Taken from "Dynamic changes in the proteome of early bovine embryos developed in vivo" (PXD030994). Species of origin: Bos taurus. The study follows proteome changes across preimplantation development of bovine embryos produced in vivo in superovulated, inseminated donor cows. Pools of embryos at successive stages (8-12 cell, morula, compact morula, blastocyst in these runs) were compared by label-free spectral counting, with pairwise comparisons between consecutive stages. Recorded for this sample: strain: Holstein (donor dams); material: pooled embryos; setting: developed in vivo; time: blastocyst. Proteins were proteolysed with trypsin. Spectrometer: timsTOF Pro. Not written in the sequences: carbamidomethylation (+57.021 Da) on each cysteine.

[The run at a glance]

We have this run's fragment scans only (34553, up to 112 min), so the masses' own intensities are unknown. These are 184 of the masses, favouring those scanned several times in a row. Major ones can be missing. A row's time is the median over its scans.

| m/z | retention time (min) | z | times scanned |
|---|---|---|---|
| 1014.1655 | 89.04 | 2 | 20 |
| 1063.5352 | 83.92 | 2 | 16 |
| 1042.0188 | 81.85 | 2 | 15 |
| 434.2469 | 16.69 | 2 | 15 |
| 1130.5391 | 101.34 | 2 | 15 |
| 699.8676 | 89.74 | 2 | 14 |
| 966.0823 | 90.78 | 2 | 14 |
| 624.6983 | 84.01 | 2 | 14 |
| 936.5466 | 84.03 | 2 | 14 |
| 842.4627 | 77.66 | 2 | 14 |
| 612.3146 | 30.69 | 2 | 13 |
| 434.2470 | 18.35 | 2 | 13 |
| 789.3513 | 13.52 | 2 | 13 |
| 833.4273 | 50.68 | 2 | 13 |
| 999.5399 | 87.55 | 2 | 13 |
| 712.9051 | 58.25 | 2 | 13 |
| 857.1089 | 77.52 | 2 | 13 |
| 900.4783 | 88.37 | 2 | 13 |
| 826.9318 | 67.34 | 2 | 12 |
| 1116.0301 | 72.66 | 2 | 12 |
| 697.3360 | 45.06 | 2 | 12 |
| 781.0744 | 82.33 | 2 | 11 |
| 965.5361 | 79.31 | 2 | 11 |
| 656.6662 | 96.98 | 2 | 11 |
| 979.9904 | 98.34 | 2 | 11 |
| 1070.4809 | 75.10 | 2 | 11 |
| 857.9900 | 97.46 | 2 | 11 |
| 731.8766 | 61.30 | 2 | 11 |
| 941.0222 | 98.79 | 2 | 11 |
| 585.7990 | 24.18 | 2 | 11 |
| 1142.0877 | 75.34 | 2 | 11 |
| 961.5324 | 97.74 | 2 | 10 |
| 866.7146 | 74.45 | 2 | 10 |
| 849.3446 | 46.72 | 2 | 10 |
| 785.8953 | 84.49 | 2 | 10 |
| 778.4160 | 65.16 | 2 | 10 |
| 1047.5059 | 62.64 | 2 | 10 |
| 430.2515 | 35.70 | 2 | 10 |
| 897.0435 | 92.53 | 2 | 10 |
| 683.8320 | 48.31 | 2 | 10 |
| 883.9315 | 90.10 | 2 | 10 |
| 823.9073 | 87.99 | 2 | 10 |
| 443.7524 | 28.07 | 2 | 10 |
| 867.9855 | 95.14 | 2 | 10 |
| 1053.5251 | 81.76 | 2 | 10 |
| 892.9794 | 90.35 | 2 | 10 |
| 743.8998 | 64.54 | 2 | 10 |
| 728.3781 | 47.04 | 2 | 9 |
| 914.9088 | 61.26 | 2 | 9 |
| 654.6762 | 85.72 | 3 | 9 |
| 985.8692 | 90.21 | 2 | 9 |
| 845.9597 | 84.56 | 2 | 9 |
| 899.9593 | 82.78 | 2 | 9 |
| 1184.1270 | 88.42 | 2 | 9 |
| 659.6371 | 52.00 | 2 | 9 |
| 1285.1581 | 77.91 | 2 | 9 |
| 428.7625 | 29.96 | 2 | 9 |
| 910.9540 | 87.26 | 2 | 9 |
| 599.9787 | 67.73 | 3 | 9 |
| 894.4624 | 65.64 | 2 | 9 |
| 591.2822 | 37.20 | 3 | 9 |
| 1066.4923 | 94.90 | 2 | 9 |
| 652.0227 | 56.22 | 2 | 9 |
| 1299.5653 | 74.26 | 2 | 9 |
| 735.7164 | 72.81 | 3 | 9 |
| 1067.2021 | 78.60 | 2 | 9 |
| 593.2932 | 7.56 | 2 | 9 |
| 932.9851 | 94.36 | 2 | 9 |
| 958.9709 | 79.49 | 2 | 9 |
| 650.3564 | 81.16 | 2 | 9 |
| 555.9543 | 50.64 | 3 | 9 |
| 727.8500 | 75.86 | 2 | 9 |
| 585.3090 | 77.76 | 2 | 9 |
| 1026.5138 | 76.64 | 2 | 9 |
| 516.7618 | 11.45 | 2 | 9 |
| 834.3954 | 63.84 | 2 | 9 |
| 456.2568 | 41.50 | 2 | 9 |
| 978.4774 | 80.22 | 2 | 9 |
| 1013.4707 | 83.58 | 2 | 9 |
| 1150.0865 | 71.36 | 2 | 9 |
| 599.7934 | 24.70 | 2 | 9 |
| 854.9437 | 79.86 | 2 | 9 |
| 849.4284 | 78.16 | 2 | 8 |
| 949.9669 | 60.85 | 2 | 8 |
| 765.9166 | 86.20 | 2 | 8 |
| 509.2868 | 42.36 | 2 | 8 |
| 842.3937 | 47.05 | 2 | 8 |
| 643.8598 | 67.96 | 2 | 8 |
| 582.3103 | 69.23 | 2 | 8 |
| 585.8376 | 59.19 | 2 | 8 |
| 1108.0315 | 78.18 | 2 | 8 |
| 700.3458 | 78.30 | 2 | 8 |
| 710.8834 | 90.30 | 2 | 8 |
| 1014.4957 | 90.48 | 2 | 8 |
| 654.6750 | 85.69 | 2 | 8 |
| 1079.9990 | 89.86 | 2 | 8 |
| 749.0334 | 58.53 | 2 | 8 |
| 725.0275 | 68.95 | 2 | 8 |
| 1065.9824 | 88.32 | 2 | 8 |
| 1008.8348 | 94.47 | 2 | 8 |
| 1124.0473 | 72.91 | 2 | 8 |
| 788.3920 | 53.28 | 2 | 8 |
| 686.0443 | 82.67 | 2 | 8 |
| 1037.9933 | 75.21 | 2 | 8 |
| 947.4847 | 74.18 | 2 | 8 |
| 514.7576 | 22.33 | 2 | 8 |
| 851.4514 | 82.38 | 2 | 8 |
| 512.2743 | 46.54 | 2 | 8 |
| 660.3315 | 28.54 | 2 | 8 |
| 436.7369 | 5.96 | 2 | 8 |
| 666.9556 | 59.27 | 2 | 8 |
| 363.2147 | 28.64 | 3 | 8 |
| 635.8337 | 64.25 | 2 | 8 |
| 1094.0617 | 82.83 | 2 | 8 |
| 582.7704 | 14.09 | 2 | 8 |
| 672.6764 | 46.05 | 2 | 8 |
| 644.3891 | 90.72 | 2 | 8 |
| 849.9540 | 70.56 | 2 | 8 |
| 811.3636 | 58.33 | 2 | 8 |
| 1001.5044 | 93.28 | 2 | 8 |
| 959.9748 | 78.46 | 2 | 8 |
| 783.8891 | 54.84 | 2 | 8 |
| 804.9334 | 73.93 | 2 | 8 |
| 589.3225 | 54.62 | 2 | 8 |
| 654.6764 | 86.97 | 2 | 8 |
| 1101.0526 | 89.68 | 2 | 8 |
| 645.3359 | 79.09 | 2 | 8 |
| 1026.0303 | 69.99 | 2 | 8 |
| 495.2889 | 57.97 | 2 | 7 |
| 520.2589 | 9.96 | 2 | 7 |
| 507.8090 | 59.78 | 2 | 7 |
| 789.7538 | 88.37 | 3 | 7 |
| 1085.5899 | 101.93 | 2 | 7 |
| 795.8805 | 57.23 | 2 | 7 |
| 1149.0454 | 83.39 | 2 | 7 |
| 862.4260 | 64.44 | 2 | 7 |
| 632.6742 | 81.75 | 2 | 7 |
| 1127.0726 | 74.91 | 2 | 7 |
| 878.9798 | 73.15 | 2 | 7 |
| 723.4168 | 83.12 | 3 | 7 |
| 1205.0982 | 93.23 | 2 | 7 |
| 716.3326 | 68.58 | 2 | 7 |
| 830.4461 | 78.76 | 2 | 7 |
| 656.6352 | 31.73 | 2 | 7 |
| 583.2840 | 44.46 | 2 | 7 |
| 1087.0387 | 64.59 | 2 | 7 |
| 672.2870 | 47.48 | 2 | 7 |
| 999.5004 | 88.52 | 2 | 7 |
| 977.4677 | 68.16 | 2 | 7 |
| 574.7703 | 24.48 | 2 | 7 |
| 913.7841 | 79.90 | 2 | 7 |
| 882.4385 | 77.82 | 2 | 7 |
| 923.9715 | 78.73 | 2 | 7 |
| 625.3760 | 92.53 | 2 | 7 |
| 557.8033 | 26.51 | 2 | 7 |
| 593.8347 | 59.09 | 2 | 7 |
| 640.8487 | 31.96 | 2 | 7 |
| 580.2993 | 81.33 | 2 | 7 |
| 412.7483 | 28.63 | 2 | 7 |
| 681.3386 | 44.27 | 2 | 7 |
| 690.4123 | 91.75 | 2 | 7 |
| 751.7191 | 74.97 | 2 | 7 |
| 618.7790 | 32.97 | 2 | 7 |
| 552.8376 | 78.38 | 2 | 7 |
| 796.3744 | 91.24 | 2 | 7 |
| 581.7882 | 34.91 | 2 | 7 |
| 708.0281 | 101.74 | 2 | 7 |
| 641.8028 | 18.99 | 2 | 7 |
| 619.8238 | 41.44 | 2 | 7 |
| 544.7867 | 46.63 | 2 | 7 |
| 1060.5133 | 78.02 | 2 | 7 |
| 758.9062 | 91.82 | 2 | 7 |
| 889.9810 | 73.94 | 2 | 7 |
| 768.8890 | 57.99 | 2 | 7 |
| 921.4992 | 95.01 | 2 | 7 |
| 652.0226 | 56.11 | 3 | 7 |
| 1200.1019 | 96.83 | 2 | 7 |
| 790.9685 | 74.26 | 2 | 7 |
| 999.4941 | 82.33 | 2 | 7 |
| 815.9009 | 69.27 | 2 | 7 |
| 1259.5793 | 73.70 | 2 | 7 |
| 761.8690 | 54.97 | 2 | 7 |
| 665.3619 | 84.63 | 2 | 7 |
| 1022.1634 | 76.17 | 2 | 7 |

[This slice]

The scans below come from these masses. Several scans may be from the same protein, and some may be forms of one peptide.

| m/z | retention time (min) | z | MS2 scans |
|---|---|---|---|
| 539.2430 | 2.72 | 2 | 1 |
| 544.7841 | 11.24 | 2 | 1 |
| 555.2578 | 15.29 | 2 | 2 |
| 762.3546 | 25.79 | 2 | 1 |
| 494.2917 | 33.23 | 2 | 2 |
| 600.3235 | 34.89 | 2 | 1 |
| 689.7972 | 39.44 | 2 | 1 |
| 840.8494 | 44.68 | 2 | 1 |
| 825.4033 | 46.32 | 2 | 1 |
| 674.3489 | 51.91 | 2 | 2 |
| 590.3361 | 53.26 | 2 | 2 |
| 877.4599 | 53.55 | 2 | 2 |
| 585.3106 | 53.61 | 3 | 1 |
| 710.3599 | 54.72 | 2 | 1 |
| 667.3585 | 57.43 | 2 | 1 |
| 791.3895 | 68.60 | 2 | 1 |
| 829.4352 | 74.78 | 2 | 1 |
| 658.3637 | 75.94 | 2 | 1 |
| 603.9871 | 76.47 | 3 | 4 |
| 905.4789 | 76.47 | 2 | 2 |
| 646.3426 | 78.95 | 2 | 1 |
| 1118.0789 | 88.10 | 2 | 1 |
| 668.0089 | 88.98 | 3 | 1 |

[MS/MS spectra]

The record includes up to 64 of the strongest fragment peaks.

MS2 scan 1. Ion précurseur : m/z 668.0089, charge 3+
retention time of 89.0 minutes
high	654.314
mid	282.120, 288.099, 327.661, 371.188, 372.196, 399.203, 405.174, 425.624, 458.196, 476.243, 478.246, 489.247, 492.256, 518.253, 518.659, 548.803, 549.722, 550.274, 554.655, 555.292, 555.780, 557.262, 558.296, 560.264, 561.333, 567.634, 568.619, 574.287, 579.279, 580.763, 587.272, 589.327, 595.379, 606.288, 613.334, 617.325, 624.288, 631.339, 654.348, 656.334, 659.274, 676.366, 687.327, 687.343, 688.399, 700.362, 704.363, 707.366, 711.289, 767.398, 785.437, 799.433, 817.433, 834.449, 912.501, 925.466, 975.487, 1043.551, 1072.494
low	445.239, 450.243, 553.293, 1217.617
Likeliest peptide: LEQFVSLLM[Oxidation]ASIPVSGHTG
Confidence in the match: almost certain, 99%
Source protein: Purine nucleoside phosphorylase (PNP, P55859)
Peaks accounted for: 327.661 = y7^2; 371.188 = b3; 405.174 = internal-EQF; 458.196 = y5; 518.253 = b4; 557.262 = y6; 579.279 = internal-PVSGHT; 589.327 = a5; 617.325 = b5; 654.314 = y7; 687.327 = b6-17; 704.363 = b6; 767.398 = y8; 799.433 = b7-18; 817.433 = b7; 912.501 = b8-18; 925.466 = y10; 1072.494 = y11; 1217.617 = b11-18

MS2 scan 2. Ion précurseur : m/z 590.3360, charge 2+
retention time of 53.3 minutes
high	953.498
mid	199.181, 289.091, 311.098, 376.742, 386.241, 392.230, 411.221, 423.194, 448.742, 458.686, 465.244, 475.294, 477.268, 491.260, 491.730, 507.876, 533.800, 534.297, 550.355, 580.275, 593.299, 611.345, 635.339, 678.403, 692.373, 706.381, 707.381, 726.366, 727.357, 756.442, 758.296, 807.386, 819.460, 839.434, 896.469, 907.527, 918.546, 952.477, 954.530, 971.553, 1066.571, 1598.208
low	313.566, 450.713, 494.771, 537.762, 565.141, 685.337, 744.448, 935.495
Likeliest peptide: LLGGLDHIVDK
Confidence in the match: almost certain, 99%
Source protein: Wings apart-like protein homolog (WAPL, E1BGC3)
Peaks accounted for: 199.181 = a2; 411.221 = y7-18^2; 423.194 = internal-GLDH; 448.742 = y8^2; 465.244 = internal-DHIV; 533.800 = y10^2; 534.297 = y10^2 iso1; 611.345 = y5; 706.381 = b7; 726.366 = y6; 819.460 = b8; 896.469 = y8; 918.546 = b9; 935.495 = y9-18; 953.498 = y9; 1066.571 = y10

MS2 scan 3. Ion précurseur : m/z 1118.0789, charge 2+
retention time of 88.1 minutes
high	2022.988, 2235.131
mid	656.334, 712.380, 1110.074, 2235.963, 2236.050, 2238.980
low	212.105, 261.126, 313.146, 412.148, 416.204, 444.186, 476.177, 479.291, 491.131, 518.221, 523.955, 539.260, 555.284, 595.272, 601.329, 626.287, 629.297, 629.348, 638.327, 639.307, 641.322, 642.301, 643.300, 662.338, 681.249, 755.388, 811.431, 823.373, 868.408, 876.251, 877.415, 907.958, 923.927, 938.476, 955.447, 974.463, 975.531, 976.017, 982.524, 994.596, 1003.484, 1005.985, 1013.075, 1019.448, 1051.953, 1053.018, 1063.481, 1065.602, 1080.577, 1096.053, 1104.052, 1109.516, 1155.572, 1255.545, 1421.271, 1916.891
Likeliest peptide: LVPNMTPEVVSEQVTSYLTK
Confidence in the match: about even, 60%
Source protein: Cytosolic non-specific dipeptidase (CNDP2, Q3ZC84), if the peptide is right
Peaks accounted for: 444.186 = internal-PNMT; 555.284 = b5; 638.327 = b6-18; 639.307 = b6-17; 656.334 = b6; 712.380 = y6; 811.431 = y7; 1003.484 = y18-17^2; 1053.018 = y19-17^2; 1080.577 = b10; 1155.572 = y10; 2022.988 = y18; 2235.131 = precursor

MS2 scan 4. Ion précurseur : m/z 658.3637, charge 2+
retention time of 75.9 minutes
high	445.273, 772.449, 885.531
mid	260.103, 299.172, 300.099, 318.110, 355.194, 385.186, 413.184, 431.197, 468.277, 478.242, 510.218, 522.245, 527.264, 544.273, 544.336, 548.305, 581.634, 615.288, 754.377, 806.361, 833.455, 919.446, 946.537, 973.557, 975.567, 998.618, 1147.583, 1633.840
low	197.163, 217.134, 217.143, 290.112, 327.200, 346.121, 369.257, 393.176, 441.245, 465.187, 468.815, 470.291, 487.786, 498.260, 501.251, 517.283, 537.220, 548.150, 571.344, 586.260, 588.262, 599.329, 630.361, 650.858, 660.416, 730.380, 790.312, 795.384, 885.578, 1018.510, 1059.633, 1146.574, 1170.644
Likeliest peptide: EGMILLDVGLQK
Confidence in the match: highly likely, 90%
Source protein: Protein FAM151A (FAM151A, F1N3E9)
Peaks accounted for: 290.112 = a3; 300.099 = b3-18; 318.110 = b3; 413.184 = b4-18; 431.197 = b4; 445.273 = y4; 544.273 = b5; 544.336 = y5; 754.377 = b7-18; 772.449 = y7; 885.531 = y8; 998.618 = y9

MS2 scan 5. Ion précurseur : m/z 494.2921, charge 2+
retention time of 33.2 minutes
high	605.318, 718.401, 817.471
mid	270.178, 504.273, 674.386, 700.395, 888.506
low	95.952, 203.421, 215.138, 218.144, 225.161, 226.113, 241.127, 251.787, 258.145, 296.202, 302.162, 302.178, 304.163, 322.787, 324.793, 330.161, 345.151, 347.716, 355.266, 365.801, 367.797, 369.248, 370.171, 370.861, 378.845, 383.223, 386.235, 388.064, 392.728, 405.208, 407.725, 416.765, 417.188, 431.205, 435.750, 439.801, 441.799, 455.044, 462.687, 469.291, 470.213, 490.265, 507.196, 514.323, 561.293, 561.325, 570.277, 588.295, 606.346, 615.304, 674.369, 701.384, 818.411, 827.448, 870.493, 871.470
Likeliest peptide: VAVLTVTER
Confidence in the match: almost certain, 99%
Source protein: EMI domain containing 1 (EMID1, A0AAA9SKR0)
Peaks accounted for: 215.138 = internal-LT; 270.178 = b3; 304.163 = y2; 330.161 = internal-VTE; 405.208 = y3; 435.750 = y8-18^2; 504.273 = y4; 588.295 = y5-17; 605.318 = y5; 700.395 = y6-18; 701.384 = y6-17; 718.401 = y6; 817.471 = y7; 870.493 = y8-18; 871.470 = y8-17; 888.506 = y8

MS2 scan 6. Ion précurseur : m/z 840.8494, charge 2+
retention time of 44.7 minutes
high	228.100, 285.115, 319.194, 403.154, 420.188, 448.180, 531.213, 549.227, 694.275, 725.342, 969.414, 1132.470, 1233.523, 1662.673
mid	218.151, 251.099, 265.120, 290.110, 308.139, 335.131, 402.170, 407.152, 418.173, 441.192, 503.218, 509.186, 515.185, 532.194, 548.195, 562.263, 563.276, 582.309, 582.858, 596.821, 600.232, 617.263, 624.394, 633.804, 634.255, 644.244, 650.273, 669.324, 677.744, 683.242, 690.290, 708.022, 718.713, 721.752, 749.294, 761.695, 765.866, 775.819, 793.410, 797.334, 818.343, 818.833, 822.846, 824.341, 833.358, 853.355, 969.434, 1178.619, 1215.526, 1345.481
Likeliest peptide: [Acetyl]-ANGYTYEDYQDTAK
Confidence in the match: almost certain, 99%
Source protein: Purine nucleoside phosphorylase (PNP, P55859)
Peaks accounted for: 218.151 = y2; 228.100 = b2; 285.115 = b3; 319.194 = y3; 335.131 = internal-NGY; 407.152 = internal-DYQ; 420.188 = a4; 448.180 = b4; 509.186 = internal-TYED; 531.213 = b5-18; 532.194 = b5-17; 549.227 = b5; 617.263 = y10^2; 690.290 = y11-17^2; 694.275 = b6-18; 725.342 = y6; 775.819 = y13-17^2; 969.414 = y8; 1132.470 = y9; 1215.526 = y10-18; 1233.523 = y10; 1345.481 = b11-17

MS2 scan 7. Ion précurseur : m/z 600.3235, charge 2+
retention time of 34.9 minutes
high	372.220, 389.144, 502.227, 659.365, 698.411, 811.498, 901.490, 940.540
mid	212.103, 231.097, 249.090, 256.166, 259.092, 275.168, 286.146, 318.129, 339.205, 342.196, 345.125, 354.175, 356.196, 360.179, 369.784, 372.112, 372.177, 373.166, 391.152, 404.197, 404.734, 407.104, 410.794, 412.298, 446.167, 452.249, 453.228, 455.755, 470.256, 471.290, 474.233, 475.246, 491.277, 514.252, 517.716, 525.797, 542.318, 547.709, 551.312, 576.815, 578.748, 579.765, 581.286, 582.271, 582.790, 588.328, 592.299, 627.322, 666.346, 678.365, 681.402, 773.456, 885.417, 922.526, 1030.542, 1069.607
Likeliest peptide: MQELVGAVPQK
Confidence in the match: almost certain, 99%
Source protein: Protein FAM151A (FAM151A, F1N3E9)
Peaks accounted for: 275.168 = y2; 342.196 = internal-ELV; 372.220 = y3; 389.144 = b3; 470.256 = internal-QELV; 471.290 = y4; 474.233 = a4; 502.227 = b4; 525.797 = y10-18^2; 542.318 = y5; 698.411 = y7; 811.498 = y8; 922.526 = y9-18; 940.540 = y9

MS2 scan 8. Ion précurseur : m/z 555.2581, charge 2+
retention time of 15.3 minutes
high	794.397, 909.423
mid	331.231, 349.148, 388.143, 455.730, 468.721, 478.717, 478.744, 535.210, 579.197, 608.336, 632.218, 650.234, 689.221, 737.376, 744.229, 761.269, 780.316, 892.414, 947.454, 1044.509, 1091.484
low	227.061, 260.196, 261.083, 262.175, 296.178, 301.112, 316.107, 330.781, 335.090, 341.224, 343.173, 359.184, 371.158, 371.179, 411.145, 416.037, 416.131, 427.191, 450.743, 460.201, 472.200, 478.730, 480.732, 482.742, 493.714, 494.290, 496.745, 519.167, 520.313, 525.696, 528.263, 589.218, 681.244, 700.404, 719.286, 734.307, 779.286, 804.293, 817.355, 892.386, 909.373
Likeliest peptide: AEDGENYAIK
Confidence in the match: almost certain, 99%
Source protein: Tubulin-specific chaperone A (TBCA, P48427)
Peaks accounted for: 260.196 = y2; 301.112 = internal-GEN; 316.107 = b3; 331.231 = y3; 349.148 = internal-NYA; 494.290 = y4; 608.336 = y5; 737.376 = y6; 761.269 = b7-18; 794.397 = y7; 909.423 = y8

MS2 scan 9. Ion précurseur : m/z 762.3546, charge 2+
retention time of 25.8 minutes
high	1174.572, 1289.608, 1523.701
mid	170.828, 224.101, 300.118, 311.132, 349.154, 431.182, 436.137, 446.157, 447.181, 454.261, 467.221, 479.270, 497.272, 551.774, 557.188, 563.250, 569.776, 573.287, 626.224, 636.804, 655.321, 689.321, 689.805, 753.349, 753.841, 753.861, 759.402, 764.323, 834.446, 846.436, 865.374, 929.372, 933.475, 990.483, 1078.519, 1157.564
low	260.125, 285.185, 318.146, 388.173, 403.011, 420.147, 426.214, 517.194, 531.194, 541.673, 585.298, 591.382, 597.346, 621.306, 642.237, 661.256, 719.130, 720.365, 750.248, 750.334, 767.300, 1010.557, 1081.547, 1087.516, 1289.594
Likeliest peptide: FSDPSGSSYVAAAHK
Confidence in the match: almost certain, 99%
Source protein: Hydroxysteroid (17-beta) dehydrogenase 1 (HSD17B1, Q1JQD0)
Peaks accounted for: 300.118 = internal-SDP; 447.181 = b4; 497.272 = y5; 636.804 = y13-17^2; 689.321 = b14^2; 753.349 = precursor-18^2; 753.841 = precursor-17^2; 759.402 = y7; 846.436 = y8; 933.475 = y9; 990.483 = y10; 1157.564 = y12-17; 1174.572 = y12; 1289.608 = y13; 1523.701 = precursor

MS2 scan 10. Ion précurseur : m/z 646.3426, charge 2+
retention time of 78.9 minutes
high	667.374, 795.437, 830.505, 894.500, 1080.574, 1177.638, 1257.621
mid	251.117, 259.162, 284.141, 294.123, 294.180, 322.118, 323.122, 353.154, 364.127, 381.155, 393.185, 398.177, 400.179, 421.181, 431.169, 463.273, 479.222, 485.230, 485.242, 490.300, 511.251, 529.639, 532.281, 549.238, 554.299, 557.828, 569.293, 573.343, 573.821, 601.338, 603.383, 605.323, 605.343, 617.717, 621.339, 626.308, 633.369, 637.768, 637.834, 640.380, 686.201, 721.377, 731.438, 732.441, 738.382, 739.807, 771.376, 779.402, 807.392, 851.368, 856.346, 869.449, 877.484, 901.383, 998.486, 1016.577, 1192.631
Likeliest peptide: NPWVQIM[Oxidation]LFK
Confidence in the match: almost certain, 99%
Source protein: Small ribosomal subunit protein mS25 (MRPS25, P82669)
Peaks accounted for: 294.180 = y2; 381.155 = b3-17; 398.177 = b3; 490.300 = y4-64; 532.281 = y8-17^2; 554.299 = y4; 603.383 = y5-64; 637.834 = precursor-17^2; 667.374 = y5; 731.438 = y6-64; 738.382 = b6; 771.376 = internal-PWVQIM[Oxidation]; 795.437 = y6; 830.505 = y7-64; 877.484 = y7-17; 894.500 = y7; 998.486 = b8; 1016.577 = y8-64; 1080.574 = y8; 1177.638 = y9

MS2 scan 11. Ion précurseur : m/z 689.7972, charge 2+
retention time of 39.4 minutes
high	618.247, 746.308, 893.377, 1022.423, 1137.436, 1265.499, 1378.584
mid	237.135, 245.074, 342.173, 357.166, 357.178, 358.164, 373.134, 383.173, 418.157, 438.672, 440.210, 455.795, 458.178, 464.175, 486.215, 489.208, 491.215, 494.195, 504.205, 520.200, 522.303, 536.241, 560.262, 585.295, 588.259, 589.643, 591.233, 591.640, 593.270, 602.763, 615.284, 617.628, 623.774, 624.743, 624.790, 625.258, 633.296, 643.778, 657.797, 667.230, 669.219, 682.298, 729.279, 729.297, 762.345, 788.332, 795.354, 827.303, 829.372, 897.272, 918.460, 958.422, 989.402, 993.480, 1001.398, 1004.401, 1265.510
Likeliest peptide: IGADEFQEM[Oxidation]VHS
Confidence in the match: almost certain, 99%
Source protein: Parvalbumin (OCM, G3MZH8)
Peaks accounted for: 237.135 = internal-VH; 245.074 = internal-DE; 342.173 = y3; 357.178 = b4; 373.134 = internal-GADE; 438.672 = y7-17^2; 486.215 = b5; 489.208 = y4; 504.205 = internal-QEM[Oxidation]V; 520.200 = internal-DEFQ; 615.284 = b6-18; 618.247 = y5; 624.743 = y11-17^2; 633.296 = b6; 657.797 = precursor-64^2; 729.279 = y6-17; 746.308 = y6; 829.372 = y7-64; 893.377 = y7; 958.422 = y8-64; 1004.401 = y8-18; 1022.423 = y8; 1137.436 = y9; 1265.510 = y11; 1378.584 = precursor

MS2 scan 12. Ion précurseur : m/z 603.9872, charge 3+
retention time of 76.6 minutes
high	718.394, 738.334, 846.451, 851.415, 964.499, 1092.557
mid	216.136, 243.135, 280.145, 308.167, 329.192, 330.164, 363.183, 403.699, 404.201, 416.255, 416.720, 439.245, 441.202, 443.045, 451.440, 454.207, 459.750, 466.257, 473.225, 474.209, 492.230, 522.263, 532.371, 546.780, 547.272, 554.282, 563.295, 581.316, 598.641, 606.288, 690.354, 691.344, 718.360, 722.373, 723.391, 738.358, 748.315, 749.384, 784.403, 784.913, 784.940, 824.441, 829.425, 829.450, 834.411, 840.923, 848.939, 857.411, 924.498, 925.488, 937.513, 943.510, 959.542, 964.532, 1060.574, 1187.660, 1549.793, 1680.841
Likeliest peptide: LEAAHTDLLQLLESEK
Confidence in the match: almost certain, 99%
Source protein: Tubulin-specific chaperone A (TBCA, P48427)
Peaks accounted for: 243.135 = b2; 330.164 = internal-TDL; 363.183 = y3; 474.209 = y4-18; 492.230 = y4; 522.263 = b5; 546.780 = b10^2; 718.394 = y6; 738.334 = b7; 784.403 = y14^2; 829.425 = y7-17; 846.451 = y7; 848.939 = y15^2; 851.415 = b8; 959.542 = y8; 964.499 = b9; 1092.557 = b10; 1187.660 = y10; 1549.793 = y14-18

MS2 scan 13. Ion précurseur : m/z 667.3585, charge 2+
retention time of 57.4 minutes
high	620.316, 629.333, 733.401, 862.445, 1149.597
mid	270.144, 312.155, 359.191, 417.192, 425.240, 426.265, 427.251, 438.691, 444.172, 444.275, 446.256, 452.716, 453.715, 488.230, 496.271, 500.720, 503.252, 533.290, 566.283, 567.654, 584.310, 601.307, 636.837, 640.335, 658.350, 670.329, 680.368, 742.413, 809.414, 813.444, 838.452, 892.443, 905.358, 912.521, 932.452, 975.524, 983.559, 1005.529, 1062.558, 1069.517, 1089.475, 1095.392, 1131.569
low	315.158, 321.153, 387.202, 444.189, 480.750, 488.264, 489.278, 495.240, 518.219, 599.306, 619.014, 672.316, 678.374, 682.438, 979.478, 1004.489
Likeliest peptide: ALSSLELSSDLAK
Confidence in the match: almost certain, 99%
Source protein: Non-SMC condensin I complex subunit G (NCAPG, F1MUI7)
Peaks accounted for: 359.191 = b4; 417.192 = internal-SSLE; 446.256 = y4; 488.264 = y9^2; 533.290 = y5; 566.283 = y11-18^2; 601.307 = b6; 620.316 = y6; 658.350 = precursor-18^2; 733.401 = y7; 862.445 = y8; 975.524 = y9; 1062.558 = y10; 1131.569 = y11-18; 1149.597 = y11

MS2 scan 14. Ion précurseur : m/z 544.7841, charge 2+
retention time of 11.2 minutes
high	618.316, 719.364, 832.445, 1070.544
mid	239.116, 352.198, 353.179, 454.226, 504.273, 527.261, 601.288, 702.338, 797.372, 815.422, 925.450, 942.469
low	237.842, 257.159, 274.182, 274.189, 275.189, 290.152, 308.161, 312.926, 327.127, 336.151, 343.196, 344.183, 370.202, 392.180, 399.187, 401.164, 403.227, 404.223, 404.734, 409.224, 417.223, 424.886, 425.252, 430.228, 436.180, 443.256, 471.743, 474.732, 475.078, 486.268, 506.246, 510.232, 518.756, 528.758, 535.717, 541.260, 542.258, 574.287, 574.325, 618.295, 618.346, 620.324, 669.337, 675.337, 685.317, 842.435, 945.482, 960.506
Likeliest peptide: QQLTNTEVR
Confidence in the match: almost certain, 99%
Source protein: Dynamin-like GTPase OPA1, mitochondrial (OPA1, A0A3Q1LJL3)
Peaks accounted for: 257.159 = y2-17; 274.189 = y2; 343.196 = internal-QLT; 352.198 = b3-18; 353.179 = b3-17; 370.202 = b3; 403.227 = y3; 430.228 = internal-LTNT; 454.226 = b4-17; 486.268 = y4-18; 504.273 = y4; 601.288 = y5-17; 618.316 = y5; 702.338 = y6-17; 719.364 = y6; 797.372 = b7-18; 815.422 = y7-17; 832.445 = y7; 960.506 = y8

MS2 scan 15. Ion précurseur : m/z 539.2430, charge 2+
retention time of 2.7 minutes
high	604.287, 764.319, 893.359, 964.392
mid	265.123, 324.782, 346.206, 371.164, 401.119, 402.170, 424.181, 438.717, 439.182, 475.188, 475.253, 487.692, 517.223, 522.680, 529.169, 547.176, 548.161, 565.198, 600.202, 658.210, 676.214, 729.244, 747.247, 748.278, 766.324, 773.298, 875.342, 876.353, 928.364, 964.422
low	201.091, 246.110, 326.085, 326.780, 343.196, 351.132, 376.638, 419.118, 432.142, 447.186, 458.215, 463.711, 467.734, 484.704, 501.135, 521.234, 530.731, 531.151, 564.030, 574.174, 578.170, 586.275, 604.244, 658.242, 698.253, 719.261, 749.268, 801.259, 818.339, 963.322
Likeliest peptide: LAECEEQAK
Confidence in the match: almost certain, 99%
Source protein: Staphylococcal nuclease domain-containing protein 1 (SND1, Q863B3)
Peaks accounted for: 346.206 = y3; 419.118 = internal-ECE; 447.186 = y7^2; 458.215 = y4-17; 475.253 = y4; 530.731 = precursor-17^2; 547.176 = internal-CEEQ; 548.161 = internal-ECEE; 586.275 = y5-18; 604.287 = y5; 764.319 = y6; 875.342 = y7-18; 893.359 = y7; 964.392 = y8

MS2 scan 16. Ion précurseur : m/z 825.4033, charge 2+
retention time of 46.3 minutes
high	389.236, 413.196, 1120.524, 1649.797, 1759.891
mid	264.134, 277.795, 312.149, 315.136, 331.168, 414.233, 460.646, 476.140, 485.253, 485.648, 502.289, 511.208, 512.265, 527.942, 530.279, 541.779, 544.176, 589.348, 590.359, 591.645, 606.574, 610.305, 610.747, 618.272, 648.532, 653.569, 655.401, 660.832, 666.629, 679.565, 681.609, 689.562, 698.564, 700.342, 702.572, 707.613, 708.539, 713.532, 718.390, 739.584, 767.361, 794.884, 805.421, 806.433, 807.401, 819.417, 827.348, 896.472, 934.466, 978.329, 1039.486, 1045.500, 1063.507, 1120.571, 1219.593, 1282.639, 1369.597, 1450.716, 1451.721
Likeliest peptide: VTETVGEESESILEK
Confidence in the match: almost certain, 99%
Source protein: Nucleolar GTP-binding protein 2 (GNL2, F1MDN8)
Peaks accounted for: 312.149 = b3-18; 389.236 = y3; 413.196 = b4-18; 512.265 = b5-18; 530.279 = b5; 589.348 = y5; 610.305 = y11^2; 660.832 = y12^2; 718.390 = y6; 767.361 = y14-17^2; 805.421 = y7; 934.466 = y8; 1045.500 = y9-18; 1063.507 = y9; 1120.524 = y10; 1219.593 = y11; 1649.797 = precursor

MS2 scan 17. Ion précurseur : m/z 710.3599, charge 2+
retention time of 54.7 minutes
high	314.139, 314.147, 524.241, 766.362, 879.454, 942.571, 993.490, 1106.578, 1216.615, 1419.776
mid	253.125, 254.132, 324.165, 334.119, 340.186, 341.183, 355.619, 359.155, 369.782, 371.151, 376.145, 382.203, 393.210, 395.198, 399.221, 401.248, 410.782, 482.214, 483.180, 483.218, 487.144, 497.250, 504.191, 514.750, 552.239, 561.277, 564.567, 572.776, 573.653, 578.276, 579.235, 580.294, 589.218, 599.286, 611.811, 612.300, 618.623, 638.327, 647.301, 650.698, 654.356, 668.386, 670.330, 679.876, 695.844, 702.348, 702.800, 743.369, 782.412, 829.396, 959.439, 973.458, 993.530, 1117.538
Likeliest peptide: NAQLNIELEAAPH
Confidence in the match: almost certain, 99%
Source protein: Nicotinamide phosphoribosyltransferase (NAMPT, F1MJ80)
Peaks accounted for: 253.125 = y2; 314.147 = b3; 324.165 = y3; 395.198 = y4; 497.250 = y9^2; 524.241 = y5; 654.356 = b6; 766.362 = y7; 879.454 = y8; 993.490 = y9; 1106.578 = y10; 1216.615 = y11-18

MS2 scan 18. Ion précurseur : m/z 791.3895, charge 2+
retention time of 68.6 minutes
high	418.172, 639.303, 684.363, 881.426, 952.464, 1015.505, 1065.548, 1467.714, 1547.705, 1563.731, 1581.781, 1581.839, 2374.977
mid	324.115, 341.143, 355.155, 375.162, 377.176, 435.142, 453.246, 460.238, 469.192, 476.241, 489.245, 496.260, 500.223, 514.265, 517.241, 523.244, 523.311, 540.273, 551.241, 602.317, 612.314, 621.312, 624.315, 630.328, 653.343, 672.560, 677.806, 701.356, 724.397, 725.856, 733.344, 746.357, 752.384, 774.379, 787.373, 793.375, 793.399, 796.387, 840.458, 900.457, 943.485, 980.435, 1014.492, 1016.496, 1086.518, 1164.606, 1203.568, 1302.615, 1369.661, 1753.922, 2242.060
Likeliest peptide: AAAGM[Oxidation]VLAELYVSDR
Confidence in the match: highly likely, 90%
Source protein: Asparagine--tRNA ligase, cytoplasmic (NARS, Q2KJG3)
Peaks accounted for: 377.176 = y3; 418.172 = b5; 476.241 = y4; 489.245 = a6; 517.241 = b6; 612.314 = b7-18; 630.328 = b7; 639.303 = y5; 701.356 = b8; 752.384 = y6; 881.426 = y7; 943.485 = b10; 952.464 = y8; 1065.548 = y9; 1164.606 = y10; 1581.781 = precursor

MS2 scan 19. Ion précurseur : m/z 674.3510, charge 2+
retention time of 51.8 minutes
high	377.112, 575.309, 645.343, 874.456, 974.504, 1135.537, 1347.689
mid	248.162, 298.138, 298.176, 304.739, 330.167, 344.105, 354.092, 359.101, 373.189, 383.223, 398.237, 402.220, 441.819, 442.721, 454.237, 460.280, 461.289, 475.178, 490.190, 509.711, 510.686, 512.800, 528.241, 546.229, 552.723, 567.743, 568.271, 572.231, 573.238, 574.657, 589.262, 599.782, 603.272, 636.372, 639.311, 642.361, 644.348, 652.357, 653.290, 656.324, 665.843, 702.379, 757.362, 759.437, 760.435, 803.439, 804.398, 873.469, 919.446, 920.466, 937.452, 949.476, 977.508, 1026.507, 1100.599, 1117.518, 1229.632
Likeliest peptide: LVCTDIADVSVR
Confidence in the match: highly likely, 90%
Source protein: mRNA cap guanine-N(7) methyltransferase (RNMT, F1MHQ5)
Peaks accounted for: 330.167 = internal-TDI; 359.101 = internal-CTD-18; 373.189 = b3; 377.112 = internal-CTD; 460.280 = y4; 568.271 = y10^2; 575.309 = y5; 589.262 = b5; 665.843 = precursor-17^2; 759.437 = y7; 874.456 = y8; 1117.518 = y10-18; 1135.537 = y10; 1347.689 = precursor

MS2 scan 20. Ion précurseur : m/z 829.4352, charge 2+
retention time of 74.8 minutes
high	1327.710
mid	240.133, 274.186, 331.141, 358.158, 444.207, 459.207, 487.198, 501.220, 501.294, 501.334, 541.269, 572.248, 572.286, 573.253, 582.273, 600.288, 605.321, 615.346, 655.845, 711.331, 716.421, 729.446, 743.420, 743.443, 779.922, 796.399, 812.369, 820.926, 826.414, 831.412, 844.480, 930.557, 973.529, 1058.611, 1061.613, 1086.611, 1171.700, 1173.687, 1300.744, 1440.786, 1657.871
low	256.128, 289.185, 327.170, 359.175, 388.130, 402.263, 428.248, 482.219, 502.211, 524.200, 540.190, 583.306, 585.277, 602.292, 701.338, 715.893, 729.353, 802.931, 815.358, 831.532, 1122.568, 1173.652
Likeliest peptide: GCLPGSLETLQLDVR
Confidence in the match: highly likely, 90%
Source protein: Hydroxysteroid (17-beta) dehydrogenase 1 (HSD17B1, Q1JQD0)
Peaks accounted for: 274.186 = y2; 331.141 = b3; 572.248 = b6; 655.845 = y12-17^2; 743.443 = y6; 820.926 = precursor-17^2; 844.480 = y7; 973.529 = y8; 1086.611 = y9; 1173.652 = y10; 1327.710 = y12; 1440.786 = y13
Probable co-eluting peptide: VEEEIQTLSQVLAAK, 2+, precursor 829.44. Ions: 289.185 = y3; 358.158 = b3; 487.198 = b4; 501.334 = y5; 600.288 = b5; 930.557 = y9; 1058.611 = y10; 1171.700 = y11; 1300.744 = y12

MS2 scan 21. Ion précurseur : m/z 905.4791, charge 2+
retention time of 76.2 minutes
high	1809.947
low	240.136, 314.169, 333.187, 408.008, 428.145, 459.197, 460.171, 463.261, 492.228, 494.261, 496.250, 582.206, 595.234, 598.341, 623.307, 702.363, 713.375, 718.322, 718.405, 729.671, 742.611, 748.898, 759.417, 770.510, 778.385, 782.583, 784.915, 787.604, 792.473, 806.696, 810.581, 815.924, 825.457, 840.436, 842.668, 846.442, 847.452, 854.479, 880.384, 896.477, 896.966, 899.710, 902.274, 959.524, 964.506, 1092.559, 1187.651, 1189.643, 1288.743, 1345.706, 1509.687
Same neutral mass as scan 12, in a different charge state and at about the same time. Recurring here: scan 12's b9, b10, y4, y6, y7, y8 and y10.
Likeliest peptide: LEAAHTDLLQLLESEK
Confidence in the match: highly likely, 90%
Source protein: Tubulin-specific chaperone A (TBCA, P48427)
Peaks accounted for: 314.169 = b3; 492.228 = y4; 623.307 = b6; 713.375 = y12^2; 718.405 = y6; 748.898 = y13^2; 840.436 = y15-17^2; 846.442 = y7; 896.477 = precursor-18^2; 896.966 = precursor-17^2; 959.524 = y8; 964.506 = b9; 1092.559 = b10; 1187.651 = y10; 1809.947 = precursor

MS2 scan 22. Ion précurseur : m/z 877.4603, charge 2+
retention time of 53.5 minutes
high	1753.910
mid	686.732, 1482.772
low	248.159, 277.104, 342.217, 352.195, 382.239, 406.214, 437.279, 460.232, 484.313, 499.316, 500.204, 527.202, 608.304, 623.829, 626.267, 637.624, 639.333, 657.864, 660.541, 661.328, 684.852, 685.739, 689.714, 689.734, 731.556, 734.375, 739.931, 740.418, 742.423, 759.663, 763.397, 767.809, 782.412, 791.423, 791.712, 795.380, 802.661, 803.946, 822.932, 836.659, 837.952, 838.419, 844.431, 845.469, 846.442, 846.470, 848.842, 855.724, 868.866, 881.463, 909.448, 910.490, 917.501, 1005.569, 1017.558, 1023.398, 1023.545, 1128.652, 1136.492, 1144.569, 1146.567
Likeliest peptide: M[Oxidation]QHNVLVAEVTQQLK
Confidence in the match: highly likely, 90%
Source protein: Cullin-3 (CUL3, A0AAA9T669)
Peaks accounted for: 527.202 = b4; 626.267 = b5; 803.946 = y14^2; 838.419 = b7; 845.469 = y7; 881.463 = a8; 909.448 = b8; 1128.652 = y10; 1753.910 = precursor

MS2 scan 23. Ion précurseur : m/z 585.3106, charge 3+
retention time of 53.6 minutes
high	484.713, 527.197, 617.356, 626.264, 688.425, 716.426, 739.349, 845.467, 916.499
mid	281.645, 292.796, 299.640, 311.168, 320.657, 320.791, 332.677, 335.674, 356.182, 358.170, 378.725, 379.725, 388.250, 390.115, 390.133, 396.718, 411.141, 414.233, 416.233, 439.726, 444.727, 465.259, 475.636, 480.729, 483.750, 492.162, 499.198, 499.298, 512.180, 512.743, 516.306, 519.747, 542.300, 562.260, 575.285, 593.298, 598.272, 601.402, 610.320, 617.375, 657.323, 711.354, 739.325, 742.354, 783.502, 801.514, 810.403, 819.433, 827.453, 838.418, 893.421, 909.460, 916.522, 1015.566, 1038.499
Same neutral mass as scan 22, at another charge and at about the same time. Shared peaks include scan 22's b4, b5, b7, b8 and y7.
Likeliest peptide: M[Oxidation]QHNVLVAEVTQQLK
Confidence in the match: almost certain, 99%
Source protein: Cullin-3 (CUL3, A0AAA9T669)
Peaks accounted for: 358.170 = internal-TQQ; 388.250 = y3; 414.233 = y7-18^2; 516.306 = y4; 519.747 = b9^2; 527.197 = b4; 598.272 = a5; 617.356 = y5; 626.264 = b5; 711.354 = a6; 716.426 = y6; 739.349 = b6; 827.453 = y7-18; 838.418 = b7; 845.467 = y7; 909.460 = b8; 916.499 = y8; 1015.566 = y9; 1038.499 = b9

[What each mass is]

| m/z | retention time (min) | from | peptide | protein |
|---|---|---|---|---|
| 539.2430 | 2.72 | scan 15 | LAECEEQAK | SND1 |
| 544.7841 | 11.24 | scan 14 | QQLTNTEVR | OPA1 |
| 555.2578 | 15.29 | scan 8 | AEDGENYAIK | TBCA |
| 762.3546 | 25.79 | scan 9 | FSDPSGSSYVAAAHK | HSD17B1 |
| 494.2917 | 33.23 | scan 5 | VAVLTVTER | EMID1 |
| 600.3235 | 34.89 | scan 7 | MQELVGAVPQK | FAM151A |
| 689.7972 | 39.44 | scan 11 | IGADEFQEM[Oxidation]VHS | OCM |
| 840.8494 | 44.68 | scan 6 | [Acetyl]-ANGYTYEDYQDTAK | PNP |
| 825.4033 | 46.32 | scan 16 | VTETVGEESESILEK | GNL2 |
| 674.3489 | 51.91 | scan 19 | LVCTDIADVSVR | RNMT |
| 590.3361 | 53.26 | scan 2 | LLGGLDHIVDK | WAPL |
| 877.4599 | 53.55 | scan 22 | M[Oxidation]QHNVLVAEVTQQLK | CUL3 |
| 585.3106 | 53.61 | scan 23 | M[Oxidation]QHNVLVAEVTQQLK | CUL3 |
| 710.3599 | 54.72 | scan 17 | NAQLNIELEAAPH | NAMPT |
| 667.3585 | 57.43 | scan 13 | ALSSLELSSDLAK | NCAPG |
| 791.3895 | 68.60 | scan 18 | AAAGM[Oxidation]VLAELYVSDR | NARS |
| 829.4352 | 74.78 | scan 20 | GCLPGSLETLQLDVR | HSD17B1 |
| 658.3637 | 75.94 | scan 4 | EGMILLDVGLQK | FAM151A |
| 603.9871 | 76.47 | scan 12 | LEAAHTDLLQLLESEK | TBCA |
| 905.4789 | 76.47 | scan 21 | LEAAHTDLLQLLESEK | TBCA |
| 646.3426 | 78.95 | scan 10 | NPWVQIM[Oxidation]LFK | MRPS25 |
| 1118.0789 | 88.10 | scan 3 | LVPNMTPEVVSEQVTSYLTK (uncertain) | CNDP2, if the peptide is right |
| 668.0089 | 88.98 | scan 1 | LEQFVSLLM[Oxidation]ASIPVSGHTG | PNP |

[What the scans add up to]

- Scans 1 and 6: 2 peptides of Purine nucleoside phosphorylase (PNP, P55859). These scans cover residues 2-15 and 271-289 of its 289 residues.
- Scans 4 and 7: 2 peptides of Protein FAM151A (FAM151A, F1N3E9). These scans cover residues 232-242 and 365-376 of its 586 residues.
- Scans 8, 12 and 21: 2 peptides of Tubulin-specific chaperone A (TBCA, P48427). These scans cover residues 42-51 and 71-86 of its 108 residues.
- Scans 9 and 20: 2 peptides of Hydroxysteroid (17-beta) dehydrogenase 1 (HSD17B1, Q1JQD0). These scans cover residues 54-68 and 268-282 of its 317 residues.